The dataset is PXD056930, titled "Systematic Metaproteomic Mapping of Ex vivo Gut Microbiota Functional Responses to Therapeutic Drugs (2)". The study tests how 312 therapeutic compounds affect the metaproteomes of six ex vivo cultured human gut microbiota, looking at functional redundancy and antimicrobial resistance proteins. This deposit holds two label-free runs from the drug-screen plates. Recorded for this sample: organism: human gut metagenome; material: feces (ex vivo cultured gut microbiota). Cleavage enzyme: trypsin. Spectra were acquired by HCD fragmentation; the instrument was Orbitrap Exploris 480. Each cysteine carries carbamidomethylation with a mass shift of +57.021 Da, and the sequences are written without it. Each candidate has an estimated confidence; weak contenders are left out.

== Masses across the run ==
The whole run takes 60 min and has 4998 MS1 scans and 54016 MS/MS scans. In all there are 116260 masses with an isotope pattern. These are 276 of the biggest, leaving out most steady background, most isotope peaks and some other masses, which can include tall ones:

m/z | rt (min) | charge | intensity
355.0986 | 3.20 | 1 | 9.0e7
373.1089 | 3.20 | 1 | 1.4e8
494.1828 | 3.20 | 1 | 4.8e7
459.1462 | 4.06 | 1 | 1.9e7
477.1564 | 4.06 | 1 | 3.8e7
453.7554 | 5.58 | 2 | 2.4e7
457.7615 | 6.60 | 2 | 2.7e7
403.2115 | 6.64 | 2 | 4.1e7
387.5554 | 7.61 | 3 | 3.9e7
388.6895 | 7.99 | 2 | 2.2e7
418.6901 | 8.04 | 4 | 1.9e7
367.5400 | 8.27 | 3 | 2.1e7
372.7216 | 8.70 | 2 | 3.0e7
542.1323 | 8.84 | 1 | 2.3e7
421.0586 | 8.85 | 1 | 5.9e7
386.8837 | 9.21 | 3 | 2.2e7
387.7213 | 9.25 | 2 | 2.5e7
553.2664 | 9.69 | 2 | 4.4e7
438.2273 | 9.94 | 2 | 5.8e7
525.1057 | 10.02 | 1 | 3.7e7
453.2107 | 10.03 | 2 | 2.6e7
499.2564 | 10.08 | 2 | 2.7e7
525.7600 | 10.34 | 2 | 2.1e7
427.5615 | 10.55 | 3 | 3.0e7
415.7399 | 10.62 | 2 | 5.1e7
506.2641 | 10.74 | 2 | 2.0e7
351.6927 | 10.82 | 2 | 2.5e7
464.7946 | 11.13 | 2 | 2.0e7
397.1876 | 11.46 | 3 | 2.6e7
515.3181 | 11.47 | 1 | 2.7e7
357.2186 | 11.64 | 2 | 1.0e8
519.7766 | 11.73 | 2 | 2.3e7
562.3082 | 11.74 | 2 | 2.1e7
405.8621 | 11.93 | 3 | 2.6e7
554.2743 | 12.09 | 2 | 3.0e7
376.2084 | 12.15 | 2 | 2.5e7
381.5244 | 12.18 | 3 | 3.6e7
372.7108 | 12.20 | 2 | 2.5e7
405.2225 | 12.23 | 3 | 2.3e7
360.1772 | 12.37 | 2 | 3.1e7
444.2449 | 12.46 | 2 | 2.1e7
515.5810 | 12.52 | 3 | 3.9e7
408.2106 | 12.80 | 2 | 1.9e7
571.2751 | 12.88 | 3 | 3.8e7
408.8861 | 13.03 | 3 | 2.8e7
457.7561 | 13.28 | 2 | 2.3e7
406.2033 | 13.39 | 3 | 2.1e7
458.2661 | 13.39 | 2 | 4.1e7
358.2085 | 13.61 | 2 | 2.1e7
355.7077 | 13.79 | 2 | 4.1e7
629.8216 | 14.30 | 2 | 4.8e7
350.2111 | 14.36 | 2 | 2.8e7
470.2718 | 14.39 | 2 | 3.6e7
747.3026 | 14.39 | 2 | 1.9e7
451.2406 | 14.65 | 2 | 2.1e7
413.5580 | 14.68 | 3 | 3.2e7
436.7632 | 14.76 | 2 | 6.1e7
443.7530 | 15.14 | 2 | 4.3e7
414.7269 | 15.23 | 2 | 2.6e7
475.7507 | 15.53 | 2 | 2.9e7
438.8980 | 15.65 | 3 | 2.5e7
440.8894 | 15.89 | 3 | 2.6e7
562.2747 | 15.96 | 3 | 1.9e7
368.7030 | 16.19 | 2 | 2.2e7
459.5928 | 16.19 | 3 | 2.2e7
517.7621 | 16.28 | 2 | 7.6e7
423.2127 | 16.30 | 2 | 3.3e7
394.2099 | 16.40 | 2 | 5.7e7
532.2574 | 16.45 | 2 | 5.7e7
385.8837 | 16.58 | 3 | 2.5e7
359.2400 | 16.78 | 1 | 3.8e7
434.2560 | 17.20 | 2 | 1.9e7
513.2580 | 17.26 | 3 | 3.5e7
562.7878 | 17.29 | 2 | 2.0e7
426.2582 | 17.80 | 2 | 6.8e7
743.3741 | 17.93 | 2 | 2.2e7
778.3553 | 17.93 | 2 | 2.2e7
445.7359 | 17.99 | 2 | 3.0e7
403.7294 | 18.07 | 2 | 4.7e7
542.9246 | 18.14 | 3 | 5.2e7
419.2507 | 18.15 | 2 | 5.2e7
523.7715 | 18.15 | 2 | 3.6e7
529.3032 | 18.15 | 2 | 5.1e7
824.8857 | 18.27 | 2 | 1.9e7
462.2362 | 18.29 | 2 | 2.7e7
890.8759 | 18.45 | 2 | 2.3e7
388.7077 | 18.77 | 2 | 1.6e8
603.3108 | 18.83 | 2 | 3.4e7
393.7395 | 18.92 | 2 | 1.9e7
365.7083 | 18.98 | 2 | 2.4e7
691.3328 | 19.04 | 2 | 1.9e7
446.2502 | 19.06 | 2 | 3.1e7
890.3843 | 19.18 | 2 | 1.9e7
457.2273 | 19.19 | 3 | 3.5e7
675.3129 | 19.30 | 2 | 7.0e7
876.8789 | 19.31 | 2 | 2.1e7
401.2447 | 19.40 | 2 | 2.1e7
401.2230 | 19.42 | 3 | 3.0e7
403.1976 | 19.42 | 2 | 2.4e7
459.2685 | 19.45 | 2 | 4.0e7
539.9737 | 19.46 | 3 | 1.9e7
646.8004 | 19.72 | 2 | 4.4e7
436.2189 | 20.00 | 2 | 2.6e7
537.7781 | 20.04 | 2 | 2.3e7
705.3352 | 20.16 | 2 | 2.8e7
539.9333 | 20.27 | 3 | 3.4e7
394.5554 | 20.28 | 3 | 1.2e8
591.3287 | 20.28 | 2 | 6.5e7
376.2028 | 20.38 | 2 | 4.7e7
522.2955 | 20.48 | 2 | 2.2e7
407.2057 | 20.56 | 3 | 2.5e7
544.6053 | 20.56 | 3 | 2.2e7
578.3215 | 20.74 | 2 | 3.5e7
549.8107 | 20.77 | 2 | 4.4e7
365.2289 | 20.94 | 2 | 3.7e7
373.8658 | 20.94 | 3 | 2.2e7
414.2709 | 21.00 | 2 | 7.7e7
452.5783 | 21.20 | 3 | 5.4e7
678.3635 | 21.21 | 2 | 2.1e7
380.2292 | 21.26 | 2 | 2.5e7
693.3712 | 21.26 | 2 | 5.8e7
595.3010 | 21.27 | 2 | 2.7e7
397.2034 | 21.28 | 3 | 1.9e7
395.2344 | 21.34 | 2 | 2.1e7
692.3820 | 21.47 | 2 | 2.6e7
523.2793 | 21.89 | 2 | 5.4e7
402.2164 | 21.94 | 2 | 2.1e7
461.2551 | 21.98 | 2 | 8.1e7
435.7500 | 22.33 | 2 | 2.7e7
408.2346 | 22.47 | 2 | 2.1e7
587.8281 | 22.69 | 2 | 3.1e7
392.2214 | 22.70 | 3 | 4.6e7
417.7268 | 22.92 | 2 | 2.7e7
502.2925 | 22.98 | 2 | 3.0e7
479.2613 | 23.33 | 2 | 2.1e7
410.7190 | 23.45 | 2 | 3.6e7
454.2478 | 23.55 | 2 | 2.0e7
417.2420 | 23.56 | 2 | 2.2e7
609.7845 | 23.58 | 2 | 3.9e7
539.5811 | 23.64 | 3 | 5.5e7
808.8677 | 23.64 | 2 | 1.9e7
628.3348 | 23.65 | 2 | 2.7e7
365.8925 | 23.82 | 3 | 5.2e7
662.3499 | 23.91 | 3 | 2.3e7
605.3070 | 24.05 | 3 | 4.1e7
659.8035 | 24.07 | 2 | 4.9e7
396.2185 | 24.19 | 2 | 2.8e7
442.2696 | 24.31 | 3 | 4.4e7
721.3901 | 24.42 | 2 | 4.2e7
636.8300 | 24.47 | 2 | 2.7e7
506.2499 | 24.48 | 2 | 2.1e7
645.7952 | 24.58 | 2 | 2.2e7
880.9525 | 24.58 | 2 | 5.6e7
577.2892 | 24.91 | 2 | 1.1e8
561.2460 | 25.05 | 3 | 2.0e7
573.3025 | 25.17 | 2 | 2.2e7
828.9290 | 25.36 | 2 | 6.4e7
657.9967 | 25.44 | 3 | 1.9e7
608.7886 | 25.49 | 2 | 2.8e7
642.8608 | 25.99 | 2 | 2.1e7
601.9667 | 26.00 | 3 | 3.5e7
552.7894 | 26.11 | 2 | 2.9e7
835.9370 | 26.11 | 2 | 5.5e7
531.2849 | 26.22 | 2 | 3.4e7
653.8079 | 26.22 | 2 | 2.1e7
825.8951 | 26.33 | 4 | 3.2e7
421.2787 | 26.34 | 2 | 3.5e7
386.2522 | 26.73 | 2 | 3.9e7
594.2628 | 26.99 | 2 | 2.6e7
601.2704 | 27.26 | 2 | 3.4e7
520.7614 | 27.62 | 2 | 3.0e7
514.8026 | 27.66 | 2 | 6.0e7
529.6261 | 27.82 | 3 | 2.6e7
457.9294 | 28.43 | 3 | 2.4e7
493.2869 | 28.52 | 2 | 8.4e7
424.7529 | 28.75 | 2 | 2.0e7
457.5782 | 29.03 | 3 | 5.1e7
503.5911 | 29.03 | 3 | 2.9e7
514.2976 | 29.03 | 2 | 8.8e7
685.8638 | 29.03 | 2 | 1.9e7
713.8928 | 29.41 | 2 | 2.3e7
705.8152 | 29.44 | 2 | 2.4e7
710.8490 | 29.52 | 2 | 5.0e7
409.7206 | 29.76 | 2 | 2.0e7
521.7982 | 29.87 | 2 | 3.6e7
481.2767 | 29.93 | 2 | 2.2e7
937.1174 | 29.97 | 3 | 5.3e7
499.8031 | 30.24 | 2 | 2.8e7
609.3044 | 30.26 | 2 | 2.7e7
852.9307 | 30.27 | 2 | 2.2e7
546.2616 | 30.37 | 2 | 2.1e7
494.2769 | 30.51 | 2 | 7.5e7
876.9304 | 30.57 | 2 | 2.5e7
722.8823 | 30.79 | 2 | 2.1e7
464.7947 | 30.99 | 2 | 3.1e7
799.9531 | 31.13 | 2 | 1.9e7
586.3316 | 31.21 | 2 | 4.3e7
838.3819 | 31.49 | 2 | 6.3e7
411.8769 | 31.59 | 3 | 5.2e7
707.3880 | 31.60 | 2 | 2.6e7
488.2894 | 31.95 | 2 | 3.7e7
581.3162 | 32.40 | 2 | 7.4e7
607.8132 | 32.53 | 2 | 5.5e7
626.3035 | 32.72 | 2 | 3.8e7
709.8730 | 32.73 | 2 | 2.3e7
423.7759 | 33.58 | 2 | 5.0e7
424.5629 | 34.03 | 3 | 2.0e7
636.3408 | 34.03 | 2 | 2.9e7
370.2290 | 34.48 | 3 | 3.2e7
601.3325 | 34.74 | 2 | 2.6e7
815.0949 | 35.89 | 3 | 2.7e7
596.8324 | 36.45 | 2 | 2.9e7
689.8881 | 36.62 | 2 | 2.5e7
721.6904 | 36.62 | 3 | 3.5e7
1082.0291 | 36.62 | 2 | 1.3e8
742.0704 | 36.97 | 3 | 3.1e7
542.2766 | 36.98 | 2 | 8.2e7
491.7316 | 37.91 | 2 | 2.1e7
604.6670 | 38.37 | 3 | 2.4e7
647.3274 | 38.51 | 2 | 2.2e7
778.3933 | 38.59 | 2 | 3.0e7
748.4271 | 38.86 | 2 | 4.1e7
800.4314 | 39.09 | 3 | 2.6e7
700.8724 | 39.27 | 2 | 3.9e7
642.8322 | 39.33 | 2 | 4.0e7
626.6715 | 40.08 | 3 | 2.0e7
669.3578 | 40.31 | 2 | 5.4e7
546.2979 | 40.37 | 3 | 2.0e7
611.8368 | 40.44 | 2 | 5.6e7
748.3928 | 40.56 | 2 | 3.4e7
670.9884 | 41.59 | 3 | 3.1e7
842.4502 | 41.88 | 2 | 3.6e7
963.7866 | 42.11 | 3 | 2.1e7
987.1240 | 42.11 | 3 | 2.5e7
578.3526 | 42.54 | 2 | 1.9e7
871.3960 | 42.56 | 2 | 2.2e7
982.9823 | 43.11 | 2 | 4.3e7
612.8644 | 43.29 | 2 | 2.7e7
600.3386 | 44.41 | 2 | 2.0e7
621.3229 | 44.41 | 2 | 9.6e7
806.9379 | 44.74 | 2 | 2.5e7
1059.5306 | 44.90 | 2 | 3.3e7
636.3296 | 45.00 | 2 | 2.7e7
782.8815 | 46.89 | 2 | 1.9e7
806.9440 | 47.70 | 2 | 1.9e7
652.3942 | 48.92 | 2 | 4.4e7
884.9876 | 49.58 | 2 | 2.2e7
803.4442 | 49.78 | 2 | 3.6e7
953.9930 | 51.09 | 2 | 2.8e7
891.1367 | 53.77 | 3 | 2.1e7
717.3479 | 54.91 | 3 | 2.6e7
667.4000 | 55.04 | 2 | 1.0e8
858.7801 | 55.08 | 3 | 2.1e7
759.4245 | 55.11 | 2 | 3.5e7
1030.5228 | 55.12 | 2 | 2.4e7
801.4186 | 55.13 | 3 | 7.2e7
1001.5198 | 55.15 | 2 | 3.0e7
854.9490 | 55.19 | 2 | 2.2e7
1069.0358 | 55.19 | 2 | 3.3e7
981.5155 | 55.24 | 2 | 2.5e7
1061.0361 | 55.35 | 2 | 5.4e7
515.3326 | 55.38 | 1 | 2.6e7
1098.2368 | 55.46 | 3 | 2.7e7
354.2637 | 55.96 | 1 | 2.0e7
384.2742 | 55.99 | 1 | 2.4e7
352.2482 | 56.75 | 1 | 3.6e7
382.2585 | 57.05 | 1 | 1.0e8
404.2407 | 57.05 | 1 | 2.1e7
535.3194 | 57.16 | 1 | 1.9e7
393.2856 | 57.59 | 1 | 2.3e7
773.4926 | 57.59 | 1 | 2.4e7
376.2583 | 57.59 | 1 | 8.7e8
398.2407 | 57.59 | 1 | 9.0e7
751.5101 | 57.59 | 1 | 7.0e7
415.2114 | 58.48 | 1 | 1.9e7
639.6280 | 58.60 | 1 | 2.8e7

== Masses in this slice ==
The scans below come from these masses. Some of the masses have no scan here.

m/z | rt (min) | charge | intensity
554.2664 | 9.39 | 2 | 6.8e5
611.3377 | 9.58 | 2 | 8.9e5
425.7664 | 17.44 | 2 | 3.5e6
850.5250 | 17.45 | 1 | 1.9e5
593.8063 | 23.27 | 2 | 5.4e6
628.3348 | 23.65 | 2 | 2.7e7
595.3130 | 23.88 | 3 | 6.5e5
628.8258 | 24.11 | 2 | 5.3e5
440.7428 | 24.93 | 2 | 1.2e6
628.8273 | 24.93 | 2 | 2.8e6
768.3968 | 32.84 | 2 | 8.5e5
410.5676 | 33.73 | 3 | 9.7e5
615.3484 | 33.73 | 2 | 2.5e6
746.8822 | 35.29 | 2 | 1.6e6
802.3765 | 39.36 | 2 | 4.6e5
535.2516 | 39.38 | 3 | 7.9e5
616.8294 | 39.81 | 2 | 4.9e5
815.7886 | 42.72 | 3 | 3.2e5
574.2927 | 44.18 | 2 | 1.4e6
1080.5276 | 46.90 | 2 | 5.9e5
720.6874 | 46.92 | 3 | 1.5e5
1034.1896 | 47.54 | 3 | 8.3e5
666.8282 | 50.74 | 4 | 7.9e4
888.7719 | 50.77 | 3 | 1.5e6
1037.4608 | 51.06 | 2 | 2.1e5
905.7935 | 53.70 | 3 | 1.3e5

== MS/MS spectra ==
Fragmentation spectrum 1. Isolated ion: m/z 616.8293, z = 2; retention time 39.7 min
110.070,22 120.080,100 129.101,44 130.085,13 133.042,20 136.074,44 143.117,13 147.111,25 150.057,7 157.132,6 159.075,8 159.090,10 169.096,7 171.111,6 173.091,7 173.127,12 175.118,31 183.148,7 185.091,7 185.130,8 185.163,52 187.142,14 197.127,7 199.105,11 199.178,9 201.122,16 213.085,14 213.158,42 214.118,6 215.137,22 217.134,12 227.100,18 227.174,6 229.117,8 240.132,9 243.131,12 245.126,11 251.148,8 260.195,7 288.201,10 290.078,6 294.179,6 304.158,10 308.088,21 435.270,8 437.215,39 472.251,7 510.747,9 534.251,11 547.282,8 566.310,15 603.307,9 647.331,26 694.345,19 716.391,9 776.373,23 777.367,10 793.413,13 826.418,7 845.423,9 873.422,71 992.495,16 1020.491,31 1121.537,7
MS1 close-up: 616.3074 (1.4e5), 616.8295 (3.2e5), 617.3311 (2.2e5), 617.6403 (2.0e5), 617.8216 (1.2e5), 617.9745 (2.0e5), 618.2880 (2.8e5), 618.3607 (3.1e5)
Proposed sequence: LVFPELTEER - confident, 99%
Peak annotations:
ion	m/z
F immonium	120.08
y1	175.12
a2	185.16
int(LT-CO)	187.14
int(LT-H2O)	197.13
int(PE-CO)	199.11
b2	213.16
int(LT)	215.14
int(FP-CO)	217.13
int(PE)	227.10
int(FP)	245.13
y2	304.16
y7++	437.22
y8++	510.75
y4	534.25
y5	647.33
y6	776.37
y7	873.42
y8	1020.49
Likely also present: IEFEIGEEIR (2+), giving b2 243.13, y2 288.20, y5 603.31, y6 716.39, y7 845.42, y8 992.50, y9 1121.54

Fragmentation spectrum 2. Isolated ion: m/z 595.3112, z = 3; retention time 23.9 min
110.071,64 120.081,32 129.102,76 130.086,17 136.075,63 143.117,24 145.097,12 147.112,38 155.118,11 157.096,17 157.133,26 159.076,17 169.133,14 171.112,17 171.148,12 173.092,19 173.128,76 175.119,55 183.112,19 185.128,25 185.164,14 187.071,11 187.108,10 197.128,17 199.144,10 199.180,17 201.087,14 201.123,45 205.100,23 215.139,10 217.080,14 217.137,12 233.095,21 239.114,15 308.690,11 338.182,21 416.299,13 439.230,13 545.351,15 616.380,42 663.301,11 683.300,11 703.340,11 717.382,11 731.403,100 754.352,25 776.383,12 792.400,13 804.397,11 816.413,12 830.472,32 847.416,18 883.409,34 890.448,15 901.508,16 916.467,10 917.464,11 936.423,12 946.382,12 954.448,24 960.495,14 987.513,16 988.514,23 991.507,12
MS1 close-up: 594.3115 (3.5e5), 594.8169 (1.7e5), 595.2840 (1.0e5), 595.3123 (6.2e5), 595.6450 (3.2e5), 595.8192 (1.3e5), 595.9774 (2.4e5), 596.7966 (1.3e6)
Proposed sequence: TVHTVTDEAVDAELKR - confident, 99%
Peak annotations:
ion	m/z
H immonium	110.07
int(AV-CO)	143.12
int(DA-CO)	159.08
int(AV)	171.11
int(EA-CO)	173.09
a2	173.13
y1	175.12
b2-H2O	183.11
int(DA)	187.07
int(EA)	201.09
b2	201.12
int(TD)	217.08
int(HT)	239.11
y5++	308.69
b3	338.18
y3	416.30
b4	439.23
y5	616.38
y6	731.40
y14++	792.40
y7	830.47
b8	883.41
y8	901.51
b9	954.45

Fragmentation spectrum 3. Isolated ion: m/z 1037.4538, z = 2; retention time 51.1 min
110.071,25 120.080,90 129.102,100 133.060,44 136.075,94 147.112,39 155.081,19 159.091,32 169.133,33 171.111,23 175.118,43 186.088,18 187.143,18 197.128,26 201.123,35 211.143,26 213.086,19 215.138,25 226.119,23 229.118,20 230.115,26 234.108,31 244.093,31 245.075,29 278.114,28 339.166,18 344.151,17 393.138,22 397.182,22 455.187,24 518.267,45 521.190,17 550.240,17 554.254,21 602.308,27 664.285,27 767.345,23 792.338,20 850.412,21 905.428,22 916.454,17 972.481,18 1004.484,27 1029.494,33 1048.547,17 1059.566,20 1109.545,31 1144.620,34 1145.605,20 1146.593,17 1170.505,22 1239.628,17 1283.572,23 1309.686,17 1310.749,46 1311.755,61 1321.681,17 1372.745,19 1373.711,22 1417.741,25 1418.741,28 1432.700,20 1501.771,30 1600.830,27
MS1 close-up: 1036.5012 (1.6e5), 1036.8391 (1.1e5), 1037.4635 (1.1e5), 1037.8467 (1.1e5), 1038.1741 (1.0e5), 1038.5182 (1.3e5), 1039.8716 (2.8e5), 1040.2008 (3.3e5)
Proposed sequence: YNDQFVTDWLQGGAGTSTN - confident, 99%
Peak annotations:
ion	m/z
F immonium	120.08
y1	133.06
Y immonium	136.08
W immonium	159.09
int(GGA)	186.09
y2	234.11
b2	278.11
b3	393.14
b4	521.19
y6	550.24
y8	664.29
b6	767.35
y9	792.34
y10	905.43

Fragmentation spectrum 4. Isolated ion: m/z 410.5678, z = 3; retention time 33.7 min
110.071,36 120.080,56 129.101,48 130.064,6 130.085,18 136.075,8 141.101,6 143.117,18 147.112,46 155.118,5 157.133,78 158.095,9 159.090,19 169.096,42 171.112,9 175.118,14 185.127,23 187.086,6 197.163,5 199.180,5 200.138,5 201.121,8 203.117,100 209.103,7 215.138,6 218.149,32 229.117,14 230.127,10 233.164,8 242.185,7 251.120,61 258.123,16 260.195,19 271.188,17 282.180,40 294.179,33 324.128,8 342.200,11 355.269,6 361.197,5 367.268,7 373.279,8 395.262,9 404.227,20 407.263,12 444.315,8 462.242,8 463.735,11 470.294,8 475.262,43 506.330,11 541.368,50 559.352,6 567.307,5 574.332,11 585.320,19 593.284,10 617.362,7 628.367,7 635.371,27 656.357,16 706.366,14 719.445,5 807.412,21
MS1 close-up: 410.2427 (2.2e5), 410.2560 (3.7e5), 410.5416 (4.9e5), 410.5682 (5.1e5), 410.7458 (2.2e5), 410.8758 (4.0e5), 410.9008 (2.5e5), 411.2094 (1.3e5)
Proposed sequence: KLIDDAVAWAK - confident, 99%
Peak annotations:
ion	m/z
y1-H2O	129.10
y1-NH3	130.09
y1	147.11
W immonium	159.09
y2-H2O	200.14
y2-NH3	201.12
y2	218.15
b2	242.19
int(LID)	342.20
b3	355.27
y3	404.23
b4	470.29
y4	475.26
b5-H2O	567.31
y5	574.33
b5	585.32
a6	628.37
b6	656.36
Likely also present: VDAHTLMTWR (3+), giving y1 175.12, y2 361.20, y3 462.24, y4 593.28, y5 706.37, y6 807.41

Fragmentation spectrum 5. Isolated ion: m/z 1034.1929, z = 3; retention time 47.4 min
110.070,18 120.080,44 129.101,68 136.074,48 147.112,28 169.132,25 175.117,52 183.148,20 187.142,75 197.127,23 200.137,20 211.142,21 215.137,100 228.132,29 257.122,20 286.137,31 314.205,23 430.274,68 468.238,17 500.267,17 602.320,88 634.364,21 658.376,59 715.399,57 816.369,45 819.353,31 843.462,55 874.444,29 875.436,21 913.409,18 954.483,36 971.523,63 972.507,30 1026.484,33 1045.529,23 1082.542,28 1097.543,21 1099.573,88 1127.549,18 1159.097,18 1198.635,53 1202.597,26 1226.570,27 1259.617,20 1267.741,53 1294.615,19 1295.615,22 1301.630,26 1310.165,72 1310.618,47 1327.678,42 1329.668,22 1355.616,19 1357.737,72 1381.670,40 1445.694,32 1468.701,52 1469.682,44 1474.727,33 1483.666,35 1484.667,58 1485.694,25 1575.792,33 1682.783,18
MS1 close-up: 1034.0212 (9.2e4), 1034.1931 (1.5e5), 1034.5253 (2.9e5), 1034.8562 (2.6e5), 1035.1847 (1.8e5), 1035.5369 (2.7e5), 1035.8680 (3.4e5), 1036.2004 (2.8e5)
Proposed sequence: LEKDESNPLAEEGLTFEVQQQLGDGVVR - confident, 99%
Peak annotations:
ion	m/z
F immonium	120.08
y1	175.12
int(PL-CO)	183.15
int(VQ-CO)	200.14
int(PL)	211.14
a2	215.14
int(VQ)	228.13
int(QQ)	257.12
int(LGD)	286.14
y4	430.27
b4-H2O	468.24
y6	602.32
y7	715.40
b7	816.37
y8	843.46
b8	913.41
y9-NH3	954.48
y9	971.52
b9	1026.48
y10-NH3	1082.54
b10	1097.54
y10	1099.57
y11	1198.64
b11	1226.57
y12	1327.68
b12	1355.62
y13	1474.73
y27-NH3++	1485.69
y14	1575.79

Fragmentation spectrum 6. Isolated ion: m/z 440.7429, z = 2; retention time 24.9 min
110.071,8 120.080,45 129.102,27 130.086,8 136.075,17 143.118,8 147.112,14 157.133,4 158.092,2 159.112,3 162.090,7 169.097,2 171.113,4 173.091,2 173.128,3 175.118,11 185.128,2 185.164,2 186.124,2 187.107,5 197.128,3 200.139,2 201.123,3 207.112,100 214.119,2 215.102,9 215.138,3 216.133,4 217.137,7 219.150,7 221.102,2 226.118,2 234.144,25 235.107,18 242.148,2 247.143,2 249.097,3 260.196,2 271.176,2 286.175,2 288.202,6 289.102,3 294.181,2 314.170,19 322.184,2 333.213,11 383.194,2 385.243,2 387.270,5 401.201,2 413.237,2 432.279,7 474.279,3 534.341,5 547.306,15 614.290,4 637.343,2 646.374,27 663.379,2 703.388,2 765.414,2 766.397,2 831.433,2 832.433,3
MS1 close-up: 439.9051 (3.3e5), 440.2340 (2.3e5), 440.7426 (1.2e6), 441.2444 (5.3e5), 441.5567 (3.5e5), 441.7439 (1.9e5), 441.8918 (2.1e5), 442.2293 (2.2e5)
Proposed sequence: SFVDVVSK - confident, 99%
Peak annotations:
ion	m/z
F immonium	120.08
y1-H2O	129.10
y1-NH3	130.09
y1	147.11
int(VS-CO)	159.11
int(VS-H2O)	169.10
int(VS)	187.11
a2	207.11
int(VD)	215.10
y2-H2O	216.13
int(FV-CO)	219.15
y2	234.14
b2	235.11
int(FV)	247.14
int(VVS)	286.18
int(VDV)	314.17
y3	333.21
int(DVVS)	401.20
int(VDVV)	413.24
y4	432.28
y5	547.31
y6	646.37

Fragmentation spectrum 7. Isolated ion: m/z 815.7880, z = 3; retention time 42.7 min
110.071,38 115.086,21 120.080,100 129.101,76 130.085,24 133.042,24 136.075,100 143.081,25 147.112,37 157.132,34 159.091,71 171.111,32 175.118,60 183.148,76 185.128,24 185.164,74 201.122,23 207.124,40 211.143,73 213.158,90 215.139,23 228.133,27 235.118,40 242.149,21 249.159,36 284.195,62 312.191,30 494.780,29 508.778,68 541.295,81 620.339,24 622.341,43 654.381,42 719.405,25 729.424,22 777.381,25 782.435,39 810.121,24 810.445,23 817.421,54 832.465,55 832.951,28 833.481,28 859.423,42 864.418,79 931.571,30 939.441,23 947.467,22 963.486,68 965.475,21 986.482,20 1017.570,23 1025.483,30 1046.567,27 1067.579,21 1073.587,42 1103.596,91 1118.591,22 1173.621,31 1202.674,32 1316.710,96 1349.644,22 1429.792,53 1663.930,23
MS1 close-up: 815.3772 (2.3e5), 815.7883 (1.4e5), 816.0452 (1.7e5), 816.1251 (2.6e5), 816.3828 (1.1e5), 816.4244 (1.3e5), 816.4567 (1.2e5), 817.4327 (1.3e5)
Proposed sequence: no reliable match

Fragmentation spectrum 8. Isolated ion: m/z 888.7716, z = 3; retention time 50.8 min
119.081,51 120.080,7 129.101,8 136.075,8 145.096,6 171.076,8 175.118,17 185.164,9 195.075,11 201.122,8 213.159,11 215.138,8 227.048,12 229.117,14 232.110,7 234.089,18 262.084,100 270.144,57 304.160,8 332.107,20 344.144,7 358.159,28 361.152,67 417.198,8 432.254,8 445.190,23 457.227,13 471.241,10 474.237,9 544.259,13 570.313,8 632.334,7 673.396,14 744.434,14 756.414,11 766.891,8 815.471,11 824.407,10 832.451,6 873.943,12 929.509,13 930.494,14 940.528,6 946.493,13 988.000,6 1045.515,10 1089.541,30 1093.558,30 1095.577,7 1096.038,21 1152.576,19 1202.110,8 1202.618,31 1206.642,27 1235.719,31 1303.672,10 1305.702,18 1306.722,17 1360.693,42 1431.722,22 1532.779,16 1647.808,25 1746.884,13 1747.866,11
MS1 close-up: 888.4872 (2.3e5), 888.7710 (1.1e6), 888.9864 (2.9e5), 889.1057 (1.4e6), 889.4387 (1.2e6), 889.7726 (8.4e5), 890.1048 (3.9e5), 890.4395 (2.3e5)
Proposed sequence: TCVITDDIVDTAGTLCNAAGALKER - confident, 99%
Peak annotations:
ion	m/z
y1	175.12
int(VI-CO)	185.16
int(VI)	213.16
int(IT)	215.14
a2	234.09
b2	262.08
y2	304.16
int(TDD)	332.11
int(DDI)	344.14
b3	361.15
y3	432.25
int(ITDD)	445.19
b4	474.24
y6	673.40
y7	744.43
y15++	766.89
y8	815.47
y16++	824.41
y17++	873.94
y9	929.51
y19++	988.00
y20++	1045.52
y10	1089.54
y21++	1096.04
y22++	1152.58
y23++	1202.11
y11	1202.62
y12	1303.67
y13	1360.69
y14	1431.72
y15	1532.78
y16	1647.81
y17	1746.88
Likely also present: IDEIVIFNSLGSEAIR (2+), giving b2 229.12, b3 358.16, b4 471.24, b5 570.31, y6 632.33, y8 832.45, y9 946.49, y10 1093.56, y11 1206.64

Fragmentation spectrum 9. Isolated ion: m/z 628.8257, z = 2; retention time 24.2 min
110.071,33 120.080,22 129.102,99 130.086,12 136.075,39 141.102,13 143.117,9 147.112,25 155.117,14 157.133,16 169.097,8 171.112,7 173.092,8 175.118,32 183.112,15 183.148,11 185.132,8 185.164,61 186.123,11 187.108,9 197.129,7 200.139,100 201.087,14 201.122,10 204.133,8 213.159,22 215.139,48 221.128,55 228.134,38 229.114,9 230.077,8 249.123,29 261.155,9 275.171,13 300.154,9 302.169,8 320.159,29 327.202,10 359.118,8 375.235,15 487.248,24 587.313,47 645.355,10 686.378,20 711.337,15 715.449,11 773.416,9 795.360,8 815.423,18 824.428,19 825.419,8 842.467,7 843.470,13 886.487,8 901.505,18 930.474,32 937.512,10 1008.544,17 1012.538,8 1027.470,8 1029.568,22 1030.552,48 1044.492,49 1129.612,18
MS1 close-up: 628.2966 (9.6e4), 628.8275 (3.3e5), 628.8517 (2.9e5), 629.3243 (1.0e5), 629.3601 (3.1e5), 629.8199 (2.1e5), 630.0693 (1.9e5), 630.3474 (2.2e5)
Proposed sequence: IVNN(+0.98)EVPDSLR - fairly confident, 90%; alternatively IVN(+0.98)NEVPDSLR - doubtful, 5%
These differ only in where the modification sits.
Peak annotations (best match):
ion	m/z
y1	175.12
a2	185.16
b2	213.16
b3	327.20
int(NN(+0.98)E)	359.12
y3	375.24
y5	587.31
y6	686.38
y7	815.42
y9-NH3	1027.47
y9	1044.49

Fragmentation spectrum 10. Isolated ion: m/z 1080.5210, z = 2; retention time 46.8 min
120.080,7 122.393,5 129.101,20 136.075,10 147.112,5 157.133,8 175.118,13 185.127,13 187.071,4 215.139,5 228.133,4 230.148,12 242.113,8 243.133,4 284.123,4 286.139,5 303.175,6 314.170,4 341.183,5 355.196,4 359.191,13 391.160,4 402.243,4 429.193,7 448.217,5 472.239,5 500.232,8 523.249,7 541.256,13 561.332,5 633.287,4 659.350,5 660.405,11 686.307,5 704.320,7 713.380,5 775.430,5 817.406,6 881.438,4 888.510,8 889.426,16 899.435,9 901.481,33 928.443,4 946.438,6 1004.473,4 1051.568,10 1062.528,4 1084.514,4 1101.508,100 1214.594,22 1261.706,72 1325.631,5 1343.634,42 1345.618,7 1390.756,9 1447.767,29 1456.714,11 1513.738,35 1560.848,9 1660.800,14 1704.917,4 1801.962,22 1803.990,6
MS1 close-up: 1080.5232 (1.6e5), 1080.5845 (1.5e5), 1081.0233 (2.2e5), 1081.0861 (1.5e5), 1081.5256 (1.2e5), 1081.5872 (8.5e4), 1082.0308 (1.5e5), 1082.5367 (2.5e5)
Proposed sequence: ALEDAFGIEIPDTEQENLR - confident, 99%
Peak annotations:
ion	m/z
F immonium	120.08
a2	157.13
y1	175.12
b2	185.13
int(DA)	187.07
int(LE-CO)	215.14
int(NL)	228.13
int(LE)	243.13
b3	314.17
int(DAFG)	391.16
y3	402.24
b4	429.19
a5	472.24
b5	500.23
y5	659.35
b7-H2O	686.31
b7	704.32
b8	817.41
y7	889.43
b9-H2O	928.44
b9	946.44
y9	1101.51
y10	1214.59
y11-H2O	1325.63
y11	1343.63
y12	1456.71
y13	1513.74
y14	1660.80

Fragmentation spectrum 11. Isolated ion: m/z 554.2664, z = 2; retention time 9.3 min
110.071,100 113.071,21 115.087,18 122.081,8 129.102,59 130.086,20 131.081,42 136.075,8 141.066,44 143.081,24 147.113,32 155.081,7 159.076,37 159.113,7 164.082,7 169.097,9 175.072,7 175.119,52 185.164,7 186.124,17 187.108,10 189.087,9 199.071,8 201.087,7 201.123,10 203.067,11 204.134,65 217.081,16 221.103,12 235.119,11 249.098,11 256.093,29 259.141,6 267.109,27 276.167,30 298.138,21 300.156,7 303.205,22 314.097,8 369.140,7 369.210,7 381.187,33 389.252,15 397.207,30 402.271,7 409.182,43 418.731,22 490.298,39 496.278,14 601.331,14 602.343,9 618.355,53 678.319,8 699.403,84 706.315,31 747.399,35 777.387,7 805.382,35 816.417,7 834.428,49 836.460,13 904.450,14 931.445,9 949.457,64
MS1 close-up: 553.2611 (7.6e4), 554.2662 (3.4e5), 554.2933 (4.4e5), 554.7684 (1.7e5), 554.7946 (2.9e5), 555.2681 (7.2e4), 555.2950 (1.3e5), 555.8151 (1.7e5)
Proposed sequence: GTDSEQTITR - confident, 99%
Peak annotations:
ion	m/z
a2	131.08
b2-H2O	141.07
b2	159.08
y1	175.12
b3-H2O	256.09
y2-NH3	259.14
y2	276.17
y3	389.25
y4	490.30
y5-NH3	601.33
y5	618.36
y6	747.40
y7-H2O	816.42
y7	834.43
y8-H2O	931.45
y8	949.46

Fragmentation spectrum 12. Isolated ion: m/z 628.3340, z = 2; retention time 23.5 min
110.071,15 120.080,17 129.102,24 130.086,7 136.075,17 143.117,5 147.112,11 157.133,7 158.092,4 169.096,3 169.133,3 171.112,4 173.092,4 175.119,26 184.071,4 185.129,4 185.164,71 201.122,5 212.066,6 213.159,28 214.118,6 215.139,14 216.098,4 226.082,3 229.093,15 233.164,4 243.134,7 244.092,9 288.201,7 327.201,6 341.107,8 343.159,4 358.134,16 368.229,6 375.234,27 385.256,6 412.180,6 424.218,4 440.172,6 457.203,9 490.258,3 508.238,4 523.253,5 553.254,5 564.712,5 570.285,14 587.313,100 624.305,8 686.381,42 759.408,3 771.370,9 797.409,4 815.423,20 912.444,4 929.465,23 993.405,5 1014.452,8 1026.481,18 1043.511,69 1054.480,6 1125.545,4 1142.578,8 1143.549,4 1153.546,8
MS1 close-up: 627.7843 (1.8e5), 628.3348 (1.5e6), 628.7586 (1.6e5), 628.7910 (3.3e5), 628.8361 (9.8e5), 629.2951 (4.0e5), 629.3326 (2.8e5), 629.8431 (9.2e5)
Compared with scan 9, the neutral mass is about 0.98 Da lighter. Recurring here: scan 9's b2, b3, y1, y3, y5, y6 and y7. Shifted by that mass: scan 9's y9 to 1043.51.
Proposed sequence: IVNNEVPDSLR - confident, 99%
Peak annotations:
ion	m/z
y1-NH3	158.09
y1	175.12
a2	185.16
int(SL)	201.12
b2	213.16
int(VN)	214.12
int(NE-CO)	216.10
int(NE-H2O)	226.08
int(NN)	229.09
int(NE)	244.09
y2	288.20
b3	327.20
int(NEV)	343.16
int(NNE)	358.13
y3	375.23
b4-NH3	424.22
int(VNNE)	457.20
y4	490.26
b5-NH3	553.25
b5	570.29
y5	587.31
y6	686.38
y7-H2O	797.41
y7	815.42
y8-NH3	912.44
y8	929.47
y9-NH3	1026.48
y9	1043.51
y10-NH3	1125.55
y10	1142.58

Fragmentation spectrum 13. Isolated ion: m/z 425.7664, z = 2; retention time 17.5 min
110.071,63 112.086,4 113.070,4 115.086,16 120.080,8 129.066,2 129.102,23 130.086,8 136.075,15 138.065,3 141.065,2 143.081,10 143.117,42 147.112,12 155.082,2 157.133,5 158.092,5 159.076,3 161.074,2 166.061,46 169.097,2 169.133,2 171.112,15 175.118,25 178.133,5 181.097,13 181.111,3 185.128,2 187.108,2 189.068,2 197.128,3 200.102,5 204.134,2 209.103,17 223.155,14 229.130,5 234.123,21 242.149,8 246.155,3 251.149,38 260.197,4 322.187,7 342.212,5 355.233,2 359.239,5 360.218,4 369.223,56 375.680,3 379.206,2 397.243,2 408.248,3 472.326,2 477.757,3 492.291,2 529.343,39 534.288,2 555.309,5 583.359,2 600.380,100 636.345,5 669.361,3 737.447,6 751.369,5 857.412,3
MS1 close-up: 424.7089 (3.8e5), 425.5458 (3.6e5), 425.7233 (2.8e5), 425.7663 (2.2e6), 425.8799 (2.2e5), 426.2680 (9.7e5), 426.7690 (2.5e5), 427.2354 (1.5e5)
Proposed sequence: IHAGILAR - confident, 99%
Peak annotations:
ion	m/z
H immonium	110.07
R-NH3 immonium	112.09
int(AG)	129.07
int(GI-CO)	143.12
int(LA-CO)	157.13
y1-NH3	158.09
int(GI)	171.11
y1	175.12
int(LA)	185.13
int(HA)	209.10
a2	223.16
y2-NH3	229.13
int(AGI)	242.15
y2	246.16
b2	251.15
b3	322.19
y3-NH3	342.21
int(AGIL)	355.23
y3	359.24
y7++	369.22
b4	379.21
y4	472.33
b5	492.29
y5	529.34
y6-NH3	583.36
y6	600.38

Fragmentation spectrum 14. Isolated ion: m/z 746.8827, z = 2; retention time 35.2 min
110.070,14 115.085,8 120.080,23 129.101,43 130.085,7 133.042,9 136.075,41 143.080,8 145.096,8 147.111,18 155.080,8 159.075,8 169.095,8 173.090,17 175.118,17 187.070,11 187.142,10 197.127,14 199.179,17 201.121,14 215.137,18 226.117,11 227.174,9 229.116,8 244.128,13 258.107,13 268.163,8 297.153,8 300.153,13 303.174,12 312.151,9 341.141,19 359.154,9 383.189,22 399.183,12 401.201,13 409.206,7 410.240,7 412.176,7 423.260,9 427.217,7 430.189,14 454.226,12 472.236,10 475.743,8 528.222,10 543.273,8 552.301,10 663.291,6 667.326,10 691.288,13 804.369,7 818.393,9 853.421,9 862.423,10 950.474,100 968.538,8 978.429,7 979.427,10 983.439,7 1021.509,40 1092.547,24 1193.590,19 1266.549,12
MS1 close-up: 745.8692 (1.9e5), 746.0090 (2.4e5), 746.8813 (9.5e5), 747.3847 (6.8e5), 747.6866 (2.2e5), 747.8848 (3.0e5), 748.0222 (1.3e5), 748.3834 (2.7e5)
Proposed sequence: ADITAAPSVDEYLK - confident, 99%
Peak annotations:
ion	m/z
int(AA-CO)	115.09
y1-H2O	129.10
y1-NH3	130.09
Y immonium	136.08
int(AA)	143.08
int(TA-CO)	145.10
y1	147.11
int(TA-H2O)	155.08
a2	159.08
int(AP)	169.10
int(TA)	173.09
b2	187.07
int(IT-CO)	187.14
int(IT-H2O)	197.13
int(DI-CO)	201.12
int(IT)	215.14
int(TAA-H2O)	226.12
int(DI)	229.12
int(TAA)	244.13
b3	300.15
b4-H2O	383.19
int(PSVD)	399.18
b4	401.20
y3	423.26
y7++	427.22
b5-H2O	454.23
b5	472.24
y8++	475.74
int(PSVDE)	528.22
b6	543.27
y4	552.30
y5	667.33
int(PSVDEY)	691.29
y7	853.42
y8	950.47
y9	1021.51
y10	1092.55
y11	1193.59

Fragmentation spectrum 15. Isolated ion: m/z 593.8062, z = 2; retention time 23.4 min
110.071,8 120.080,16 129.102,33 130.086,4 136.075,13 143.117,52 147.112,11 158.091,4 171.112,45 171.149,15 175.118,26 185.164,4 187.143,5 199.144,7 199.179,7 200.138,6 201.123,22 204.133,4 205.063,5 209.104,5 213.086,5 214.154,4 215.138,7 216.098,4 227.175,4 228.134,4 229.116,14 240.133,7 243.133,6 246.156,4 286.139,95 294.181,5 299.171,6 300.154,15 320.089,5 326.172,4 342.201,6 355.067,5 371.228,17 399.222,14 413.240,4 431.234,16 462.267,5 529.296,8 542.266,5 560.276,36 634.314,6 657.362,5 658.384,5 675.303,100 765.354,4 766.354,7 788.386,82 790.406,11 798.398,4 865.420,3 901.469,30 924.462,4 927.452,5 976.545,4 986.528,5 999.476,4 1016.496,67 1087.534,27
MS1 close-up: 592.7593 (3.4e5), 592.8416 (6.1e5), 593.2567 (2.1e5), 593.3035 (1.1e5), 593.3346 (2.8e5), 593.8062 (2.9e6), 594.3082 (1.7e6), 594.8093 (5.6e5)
Proposed sequence: VADLIDENAAR - confident, 99%
Peak annotations:
ion	m/z
a2	143.12
y1-NH3	158.09
b2	171.11
y1	175.12
int(LI-CO)	199.18
int(DL-CO)	201.12
int(LI)	227.18
int(DL)	229.12
y2	246.16
b3	286.14
int(ADL)	300.15
int(DLI)	342.20
a4	371.23
b4	399.22
int(ADLI)	413.24
y4	431.23
y5-H2O	542.27
y5	560.28
y6	675.30
y7	788.39
y8	901.47
y9-NH3	999.48
y9	1016.50
y10	1087.53
Likely also present: M(+15.99)GDVMGDLSSR (2+), giving b2 205.06, b3 320.09, y4 462.27, y6 634.31, y7 765.35

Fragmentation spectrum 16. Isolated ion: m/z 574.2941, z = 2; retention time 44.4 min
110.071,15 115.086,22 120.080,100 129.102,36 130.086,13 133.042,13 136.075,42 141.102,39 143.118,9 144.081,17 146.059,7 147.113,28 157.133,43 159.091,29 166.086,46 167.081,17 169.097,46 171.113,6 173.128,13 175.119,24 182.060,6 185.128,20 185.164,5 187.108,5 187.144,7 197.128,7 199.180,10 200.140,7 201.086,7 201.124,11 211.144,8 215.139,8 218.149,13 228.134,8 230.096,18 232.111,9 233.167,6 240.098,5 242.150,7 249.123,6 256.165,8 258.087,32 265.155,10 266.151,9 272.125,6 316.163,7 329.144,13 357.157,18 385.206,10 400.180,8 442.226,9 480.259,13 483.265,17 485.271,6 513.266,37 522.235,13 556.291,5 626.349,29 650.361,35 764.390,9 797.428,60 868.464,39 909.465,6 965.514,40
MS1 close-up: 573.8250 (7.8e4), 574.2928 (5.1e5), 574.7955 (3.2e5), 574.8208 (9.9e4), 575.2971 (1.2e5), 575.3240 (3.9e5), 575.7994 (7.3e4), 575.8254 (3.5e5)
Proposed sequence: IAAEQLPCVF - confident, 99%
Peak annotations:
ion	m/z
F immonium	120.08
C(cam) immonium	133.04
a2	157.13
y1	166.09
b2	185.13
b3	256.17
y2	265.16
int(AAE)	272.13
int(AEQ)	329.14
int(PCV)	357.16
b4	385.21
int(AAEQ)	400.18
int(AEQL)	442.23
a5	485.27
b5	513.27
y4	522.24
b6	626.35

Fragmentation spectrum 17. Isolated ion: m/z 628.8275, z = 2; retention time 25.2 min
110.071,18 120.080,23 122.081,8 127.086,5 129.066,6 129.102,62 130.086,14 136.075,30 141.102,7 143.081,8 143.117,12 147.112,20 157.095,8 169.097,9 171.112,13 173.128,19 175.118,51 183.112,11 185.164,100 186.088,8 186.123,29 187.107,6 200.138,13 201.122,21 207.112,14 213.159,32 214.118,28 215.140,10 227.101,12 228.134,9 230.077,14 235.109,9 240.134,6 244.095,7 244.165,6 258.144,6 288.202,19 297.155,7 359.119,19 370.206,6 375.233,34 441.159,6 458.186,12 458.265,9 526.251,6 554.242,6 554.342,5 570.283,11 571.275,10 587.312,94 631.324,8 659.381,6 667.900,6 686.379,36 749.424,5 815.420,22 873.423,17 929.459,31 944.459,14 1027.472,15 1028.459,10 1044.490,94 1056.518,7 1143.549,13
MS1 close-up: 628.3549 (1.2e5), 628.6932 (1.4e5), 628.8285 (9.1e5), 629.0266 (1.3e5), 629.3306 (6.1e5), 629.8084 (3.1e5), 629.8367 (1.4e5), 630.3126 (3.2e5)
The same precursor as scan 9. A modification may sit on another residue here, which would move the fragments between the two sites. Shared peaks include scan 9's b2, y1, y3, y5, y6, y7 and y9.
Proposed sequence: IVN(+0.98)NEVPDSLR - confident, 98%
Peak annotations:
ion	m/z
int(SL-CO)	173.13
y1	175.12
int(SL-H2O)	183.11
a2	185.16
int(SL)	201.12
b2	213.16
int(N(+0.98)N)	230.08
y2	288.20
int(N(+0.98)NE)	359.12
y3	375.23
int(VN(+0.98)NE)	458.19
b5-NH3	554.24
y5-NH3	570.28
b5	571.28
y5	587.31
y6	686.38
y7	815.42
y8	929.46
y9-NH3	1027.47
y9	1044.49
y10	1143.55

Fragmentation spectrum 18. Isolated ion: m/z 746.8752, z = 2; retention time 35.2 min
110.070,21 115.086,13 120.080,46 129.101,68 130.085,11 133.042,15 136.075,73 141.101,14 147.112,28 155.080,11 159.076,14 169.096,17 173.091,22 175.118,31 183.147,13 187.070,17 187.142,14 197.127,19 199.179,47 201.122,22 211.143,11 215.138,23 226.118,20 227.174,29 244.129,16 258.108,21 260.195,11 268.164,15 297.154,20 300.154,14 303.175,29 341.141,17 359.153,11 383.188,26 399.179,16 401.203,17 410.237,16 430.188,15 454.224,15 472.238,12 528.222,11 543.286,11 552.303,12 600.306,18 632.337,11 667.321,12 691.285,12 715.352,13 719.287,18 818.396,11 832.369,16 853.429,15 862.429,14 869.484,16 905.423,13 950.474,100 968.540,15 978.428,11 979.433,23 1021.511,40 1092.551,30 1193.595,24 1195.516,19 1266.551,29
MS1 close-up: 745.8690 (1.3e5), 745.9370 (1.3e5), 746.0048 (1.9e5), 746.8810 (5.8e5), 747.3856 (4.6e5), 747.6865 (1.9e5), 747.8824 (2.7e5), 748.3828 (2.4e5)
Same precursor as scan 14 and at about the same time. The peaks in common include scan 14's y1, y4, y5, y7, y8, y9, y10 and y11.
Proposed sequence: ADITAAPSVDEYLK - fairly confident, 90%
Peak annotations:
ion	m/z
y1-H2O	129.10
y1-NH3	130.09
Y immonium	136.08
y1	147.11
a2	159.08
b2	187.07
int(TAA-H2O)	226.12
int(TAA)	244.13
y2	260.20
b3	300.15
b4-H2O	383.19
b4	401.20
b5-H2O	454.22
b5	472.24
y4	552.30
y5	667.32
int(PSVDEY)	691.29
y7	853.43
y8	950.47
y9	1021.51
y10	1092.55
y11	1193.60
Likely also present: IIASEFLADDDQR (2+), giving y1 175.12, b2 227.17, y2 303.18, y6 719.29, y7 832.37, y10 1195.52, y11 1266.55

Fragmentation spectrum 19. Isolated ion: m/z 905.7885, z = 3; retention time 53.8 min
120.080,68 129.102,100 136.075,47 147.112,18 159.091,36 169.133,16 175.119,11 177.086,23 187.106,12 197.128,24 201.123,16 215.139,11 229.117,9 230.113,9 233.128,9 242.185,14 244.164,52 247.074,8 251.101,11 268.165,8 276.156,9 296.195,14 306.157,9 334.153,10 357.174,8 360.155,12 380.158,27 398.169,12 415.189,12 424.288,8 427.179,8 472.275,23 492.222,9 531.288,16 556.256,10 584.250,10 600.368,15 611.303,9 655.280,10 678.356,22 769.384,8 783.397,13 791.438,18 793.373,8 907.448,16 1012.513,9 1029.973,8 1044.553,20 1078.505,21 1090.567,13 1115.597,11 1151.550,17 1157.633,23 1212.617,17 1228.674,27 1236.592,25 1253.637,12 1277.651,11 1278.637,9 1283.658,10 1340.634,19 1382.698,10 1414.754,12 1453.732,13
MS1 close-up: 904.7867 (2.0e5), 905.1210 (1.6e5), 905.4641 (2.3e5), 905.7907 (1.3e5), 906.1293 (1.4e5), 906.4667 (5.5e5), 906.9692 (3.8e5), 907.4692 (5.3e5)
Proposed sequence: TQNAPVATPQELPDYDAIIFGTPTR - fairly confident, 90%
Peak annotations:
ion	m/z
F immonium	120.08
Y immonium	136.08
y1	175.12
b2	230.11
int(APV)	268.17
int(GTPT)	357.17
b4-NH3	398.17
b4	415.19
y5	531.29
y6	678.36
b8	783.40
y7	791.44
y11	1253.64

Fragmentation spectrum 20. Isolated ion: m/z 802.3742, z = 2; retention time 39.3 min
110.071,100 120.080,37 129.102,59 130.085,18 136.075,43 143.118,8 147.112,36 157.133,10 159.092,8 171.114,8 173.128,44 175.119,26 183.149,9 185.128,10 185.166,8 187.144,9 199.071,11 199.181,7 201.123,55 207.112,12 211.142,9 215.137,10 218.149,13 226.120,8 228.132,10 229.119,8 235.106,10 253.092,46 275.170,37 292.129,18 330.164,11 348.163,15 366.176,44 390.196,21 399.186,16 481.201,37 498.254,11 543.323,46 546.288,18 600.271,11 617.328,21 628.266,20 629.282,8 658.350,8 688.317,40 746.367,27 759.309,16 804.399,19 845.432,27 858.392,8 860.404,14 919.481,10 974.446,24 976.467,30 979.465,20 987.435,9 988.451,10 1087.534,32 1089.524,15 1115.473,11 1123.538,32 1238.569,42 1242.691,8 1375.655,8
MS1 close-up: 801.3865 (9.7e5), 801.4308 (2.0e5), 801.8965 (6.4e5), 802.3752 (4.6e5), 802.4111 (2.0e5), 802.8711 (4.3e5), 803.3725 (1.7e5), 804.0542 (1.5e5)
Proposed sequence: DIHDFMVEAGVDGAK - confident, 99%
Peak annotations:
ion	m/z
H immonium	110.07
F immonium	120.08
y1-H2O	129.10
y1-NH3	130.09
y1	147.11
a2	201.12
y2	218.15
int(AGV)	228.13
b2	229.12
int(HD)	253.09
y3	275.17
b3-H2O	348.16
b3	366.18
y4	390.20
b4	481.20
y6	546.29
a5	600.27
y7	617.33
b5	628.27
y13++	688.32
y8	746.37
b6	759.31
y9	845.43
b7	858.39
y10	976.47
b8	987.44
b10	1115.47
y11	1123.54
y12	1238.57

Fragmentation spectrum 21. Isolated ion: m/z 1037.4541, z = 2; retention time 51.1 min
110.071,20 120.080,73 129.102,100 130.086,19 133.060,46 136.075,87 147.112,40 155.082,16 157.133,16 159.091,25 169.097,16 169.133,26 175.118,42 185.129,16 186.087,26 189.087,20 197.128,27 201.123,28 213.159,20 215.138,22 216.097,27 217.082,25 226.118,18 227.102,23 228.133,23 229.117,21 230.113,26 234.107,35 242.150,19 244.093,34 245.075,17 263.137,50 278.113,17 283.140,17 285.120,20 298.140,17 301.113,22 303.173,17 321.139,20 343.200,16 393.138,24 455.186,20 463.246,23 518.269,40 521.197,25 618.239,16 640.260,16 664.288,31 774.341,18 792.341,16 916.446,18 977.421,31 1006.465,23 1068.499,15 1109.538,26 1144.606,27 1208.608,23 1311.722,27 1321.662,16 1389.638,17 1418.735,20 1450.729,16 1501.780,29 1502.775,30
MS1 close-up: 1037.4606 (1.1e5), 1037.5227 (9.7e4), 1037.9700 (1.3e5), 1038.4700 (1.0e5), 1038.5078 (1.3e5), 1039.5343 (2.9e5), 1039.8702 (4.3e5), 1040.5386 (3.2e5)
The same precursor as scan 3 and at about the same time. Recurring here: scan 3's b2, b3, b4, y1, y2, y8 and y9.
Proposed sequence: YNDQFVTDWLQGGAGTSTN - fairly confident, 85%; alternatively something unlisted - doubtful, 15%
Peak annotations:
ion	m/z
F immonium	120.08
y1	133.06
Y immonium	136.08
W immonium	159.09
int(GGA)	186.09
y2-H2O	216.10
y2-NH3	217.08
int(AGT)	230.11
y2	234.11
b2	278.11
y3	321.14
b3	393.14
b4	521.20
y8	664.29
y9-H2O	774.34
y9	792.34
y14-NH3	1389.64

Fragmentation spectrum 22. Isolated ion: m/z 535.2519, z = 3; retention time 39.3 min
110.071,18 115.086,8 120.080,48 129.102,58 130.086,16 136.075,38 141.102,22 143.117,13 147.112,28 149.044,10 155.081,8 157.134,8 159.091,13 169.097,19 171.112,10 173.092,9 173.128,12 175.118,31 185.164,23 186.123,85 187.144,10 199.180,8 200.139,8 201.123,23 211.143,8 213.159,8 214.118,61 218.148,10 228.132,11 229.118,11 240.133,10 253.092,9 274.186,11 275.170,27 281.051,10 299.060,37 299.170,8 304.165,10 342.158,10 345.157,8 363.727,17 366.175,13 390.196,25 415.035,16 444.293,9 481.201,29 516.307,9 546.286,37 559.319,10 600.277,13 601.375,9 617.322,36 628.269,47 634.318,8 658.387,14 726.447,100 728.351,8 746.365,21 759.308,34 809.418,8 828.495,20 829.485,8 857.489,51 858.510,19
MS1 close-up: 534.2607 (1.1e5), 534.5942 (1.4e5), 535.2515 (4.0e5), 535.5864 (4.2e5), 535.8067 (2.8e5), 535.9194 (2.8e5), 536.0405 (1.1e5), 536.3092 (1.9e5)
Same neutral mass as scan 20, in a different charge state and at about the same time. Shared peaks include that scan's b6, y1, y2, y3, y4, y6, y7 and y8.
Proposed sequence: DIHDFMVEAGVDGAK - confident, 99%
Peak annotations:
ion	m/z
H immonium	110.07
F immonium	120.08
y1-H2O	129.10
y1-NH3	130.09
y1	147.11
y2-H2O	200.14
a2	201.12
y2	218.15
int(AGV)	228.13
b2	229.12
y3	275.17
b3	366.18
y4	390.20
b4	481.20
y6	546.29
a5	600.28
y7	617.32
b5	628.27
y8-H2O	728.35
y8	746.37
b6	759.31

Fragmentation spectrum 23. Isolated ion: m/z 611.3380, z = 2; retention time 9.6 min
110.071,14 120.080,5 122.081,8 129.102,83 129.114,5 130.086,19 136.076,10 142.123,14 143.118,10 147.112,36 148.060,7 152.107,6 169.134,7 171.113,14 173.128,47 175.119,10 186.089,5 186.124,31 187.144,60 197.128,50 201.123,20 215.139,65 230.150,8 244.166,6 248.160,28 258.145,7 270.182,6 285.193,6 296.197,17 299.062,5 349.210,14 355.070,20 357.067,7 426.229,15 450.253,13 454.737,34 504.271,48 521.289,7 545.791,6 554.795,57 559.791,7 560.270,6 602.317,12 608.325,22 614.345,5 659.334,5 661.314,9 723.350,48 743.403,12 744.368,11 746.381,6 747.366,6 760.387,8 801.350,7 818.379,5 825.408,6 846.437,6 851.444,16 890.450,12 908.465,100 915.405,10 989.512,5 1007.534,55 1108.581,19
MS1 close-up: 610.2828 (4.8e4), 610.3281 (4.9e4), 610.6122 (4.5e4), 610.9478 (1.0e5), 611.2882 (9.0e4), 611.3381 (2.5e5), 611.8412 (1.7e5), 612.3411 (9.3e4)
Proposed sequence: no peptide assigned

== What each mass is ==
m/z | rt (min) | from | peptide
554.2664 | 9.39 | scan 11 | GTDSEQTITR
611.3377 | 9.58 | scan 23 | not assigned
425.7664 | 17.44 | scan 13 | IHAGILAR
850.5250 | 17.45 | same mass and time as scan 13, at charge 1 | IHAGILAR
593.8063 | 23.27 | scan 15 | VADLIDENAAR
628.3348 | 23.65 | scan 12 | IVNNEVPDSLR
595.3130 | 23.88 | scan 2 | TVHTVTDEAVDAELKR
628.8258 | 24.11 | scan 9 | IVNN(+0.98)EVPDSLR (site uncertain)
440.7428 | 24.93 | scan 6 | SFVDVVSK
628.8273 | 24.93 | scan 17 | IVN(+0.98)NEVPDSLR
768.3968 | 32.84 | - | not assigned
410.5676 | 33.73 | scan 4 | KLIDDAVAWAK
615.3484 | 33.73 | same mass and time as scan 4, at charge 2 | KLIDDAVAWAK
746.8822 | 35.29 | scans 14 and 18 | ADITAAPSVDEYLK
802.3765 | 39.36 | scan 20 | DIHDFMVEAGVDGAK
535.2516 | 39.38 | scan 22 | DIHDFMVEAGVDGAK
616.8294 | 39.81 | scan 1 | LVFPELTEER
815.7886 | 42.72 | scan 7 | not assigned
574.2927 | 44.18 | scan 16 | IAAEQLPCVF
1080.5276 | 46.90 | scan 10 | ALEDAFGIEIPDTEQENLR
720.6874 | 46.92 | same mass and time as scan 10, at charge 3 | ALEDAFGIEIPDTEQENLR
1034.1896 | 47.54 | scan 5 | LEKDESNPLAEEGLTFEVQQQLGDGVVR
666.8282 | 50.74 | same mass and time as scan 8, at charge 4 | TCVITDDIVDTAGTLCNAAGALKER
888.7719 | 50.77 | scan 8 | TCVITDDIVDTAGTLCNAAGALKER
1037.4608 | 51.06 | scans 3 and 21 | YNDQFVTDWLQGGAGTSTN
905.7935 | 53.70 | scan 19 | TQNAPVATPQELPDYDAIIFGTPTR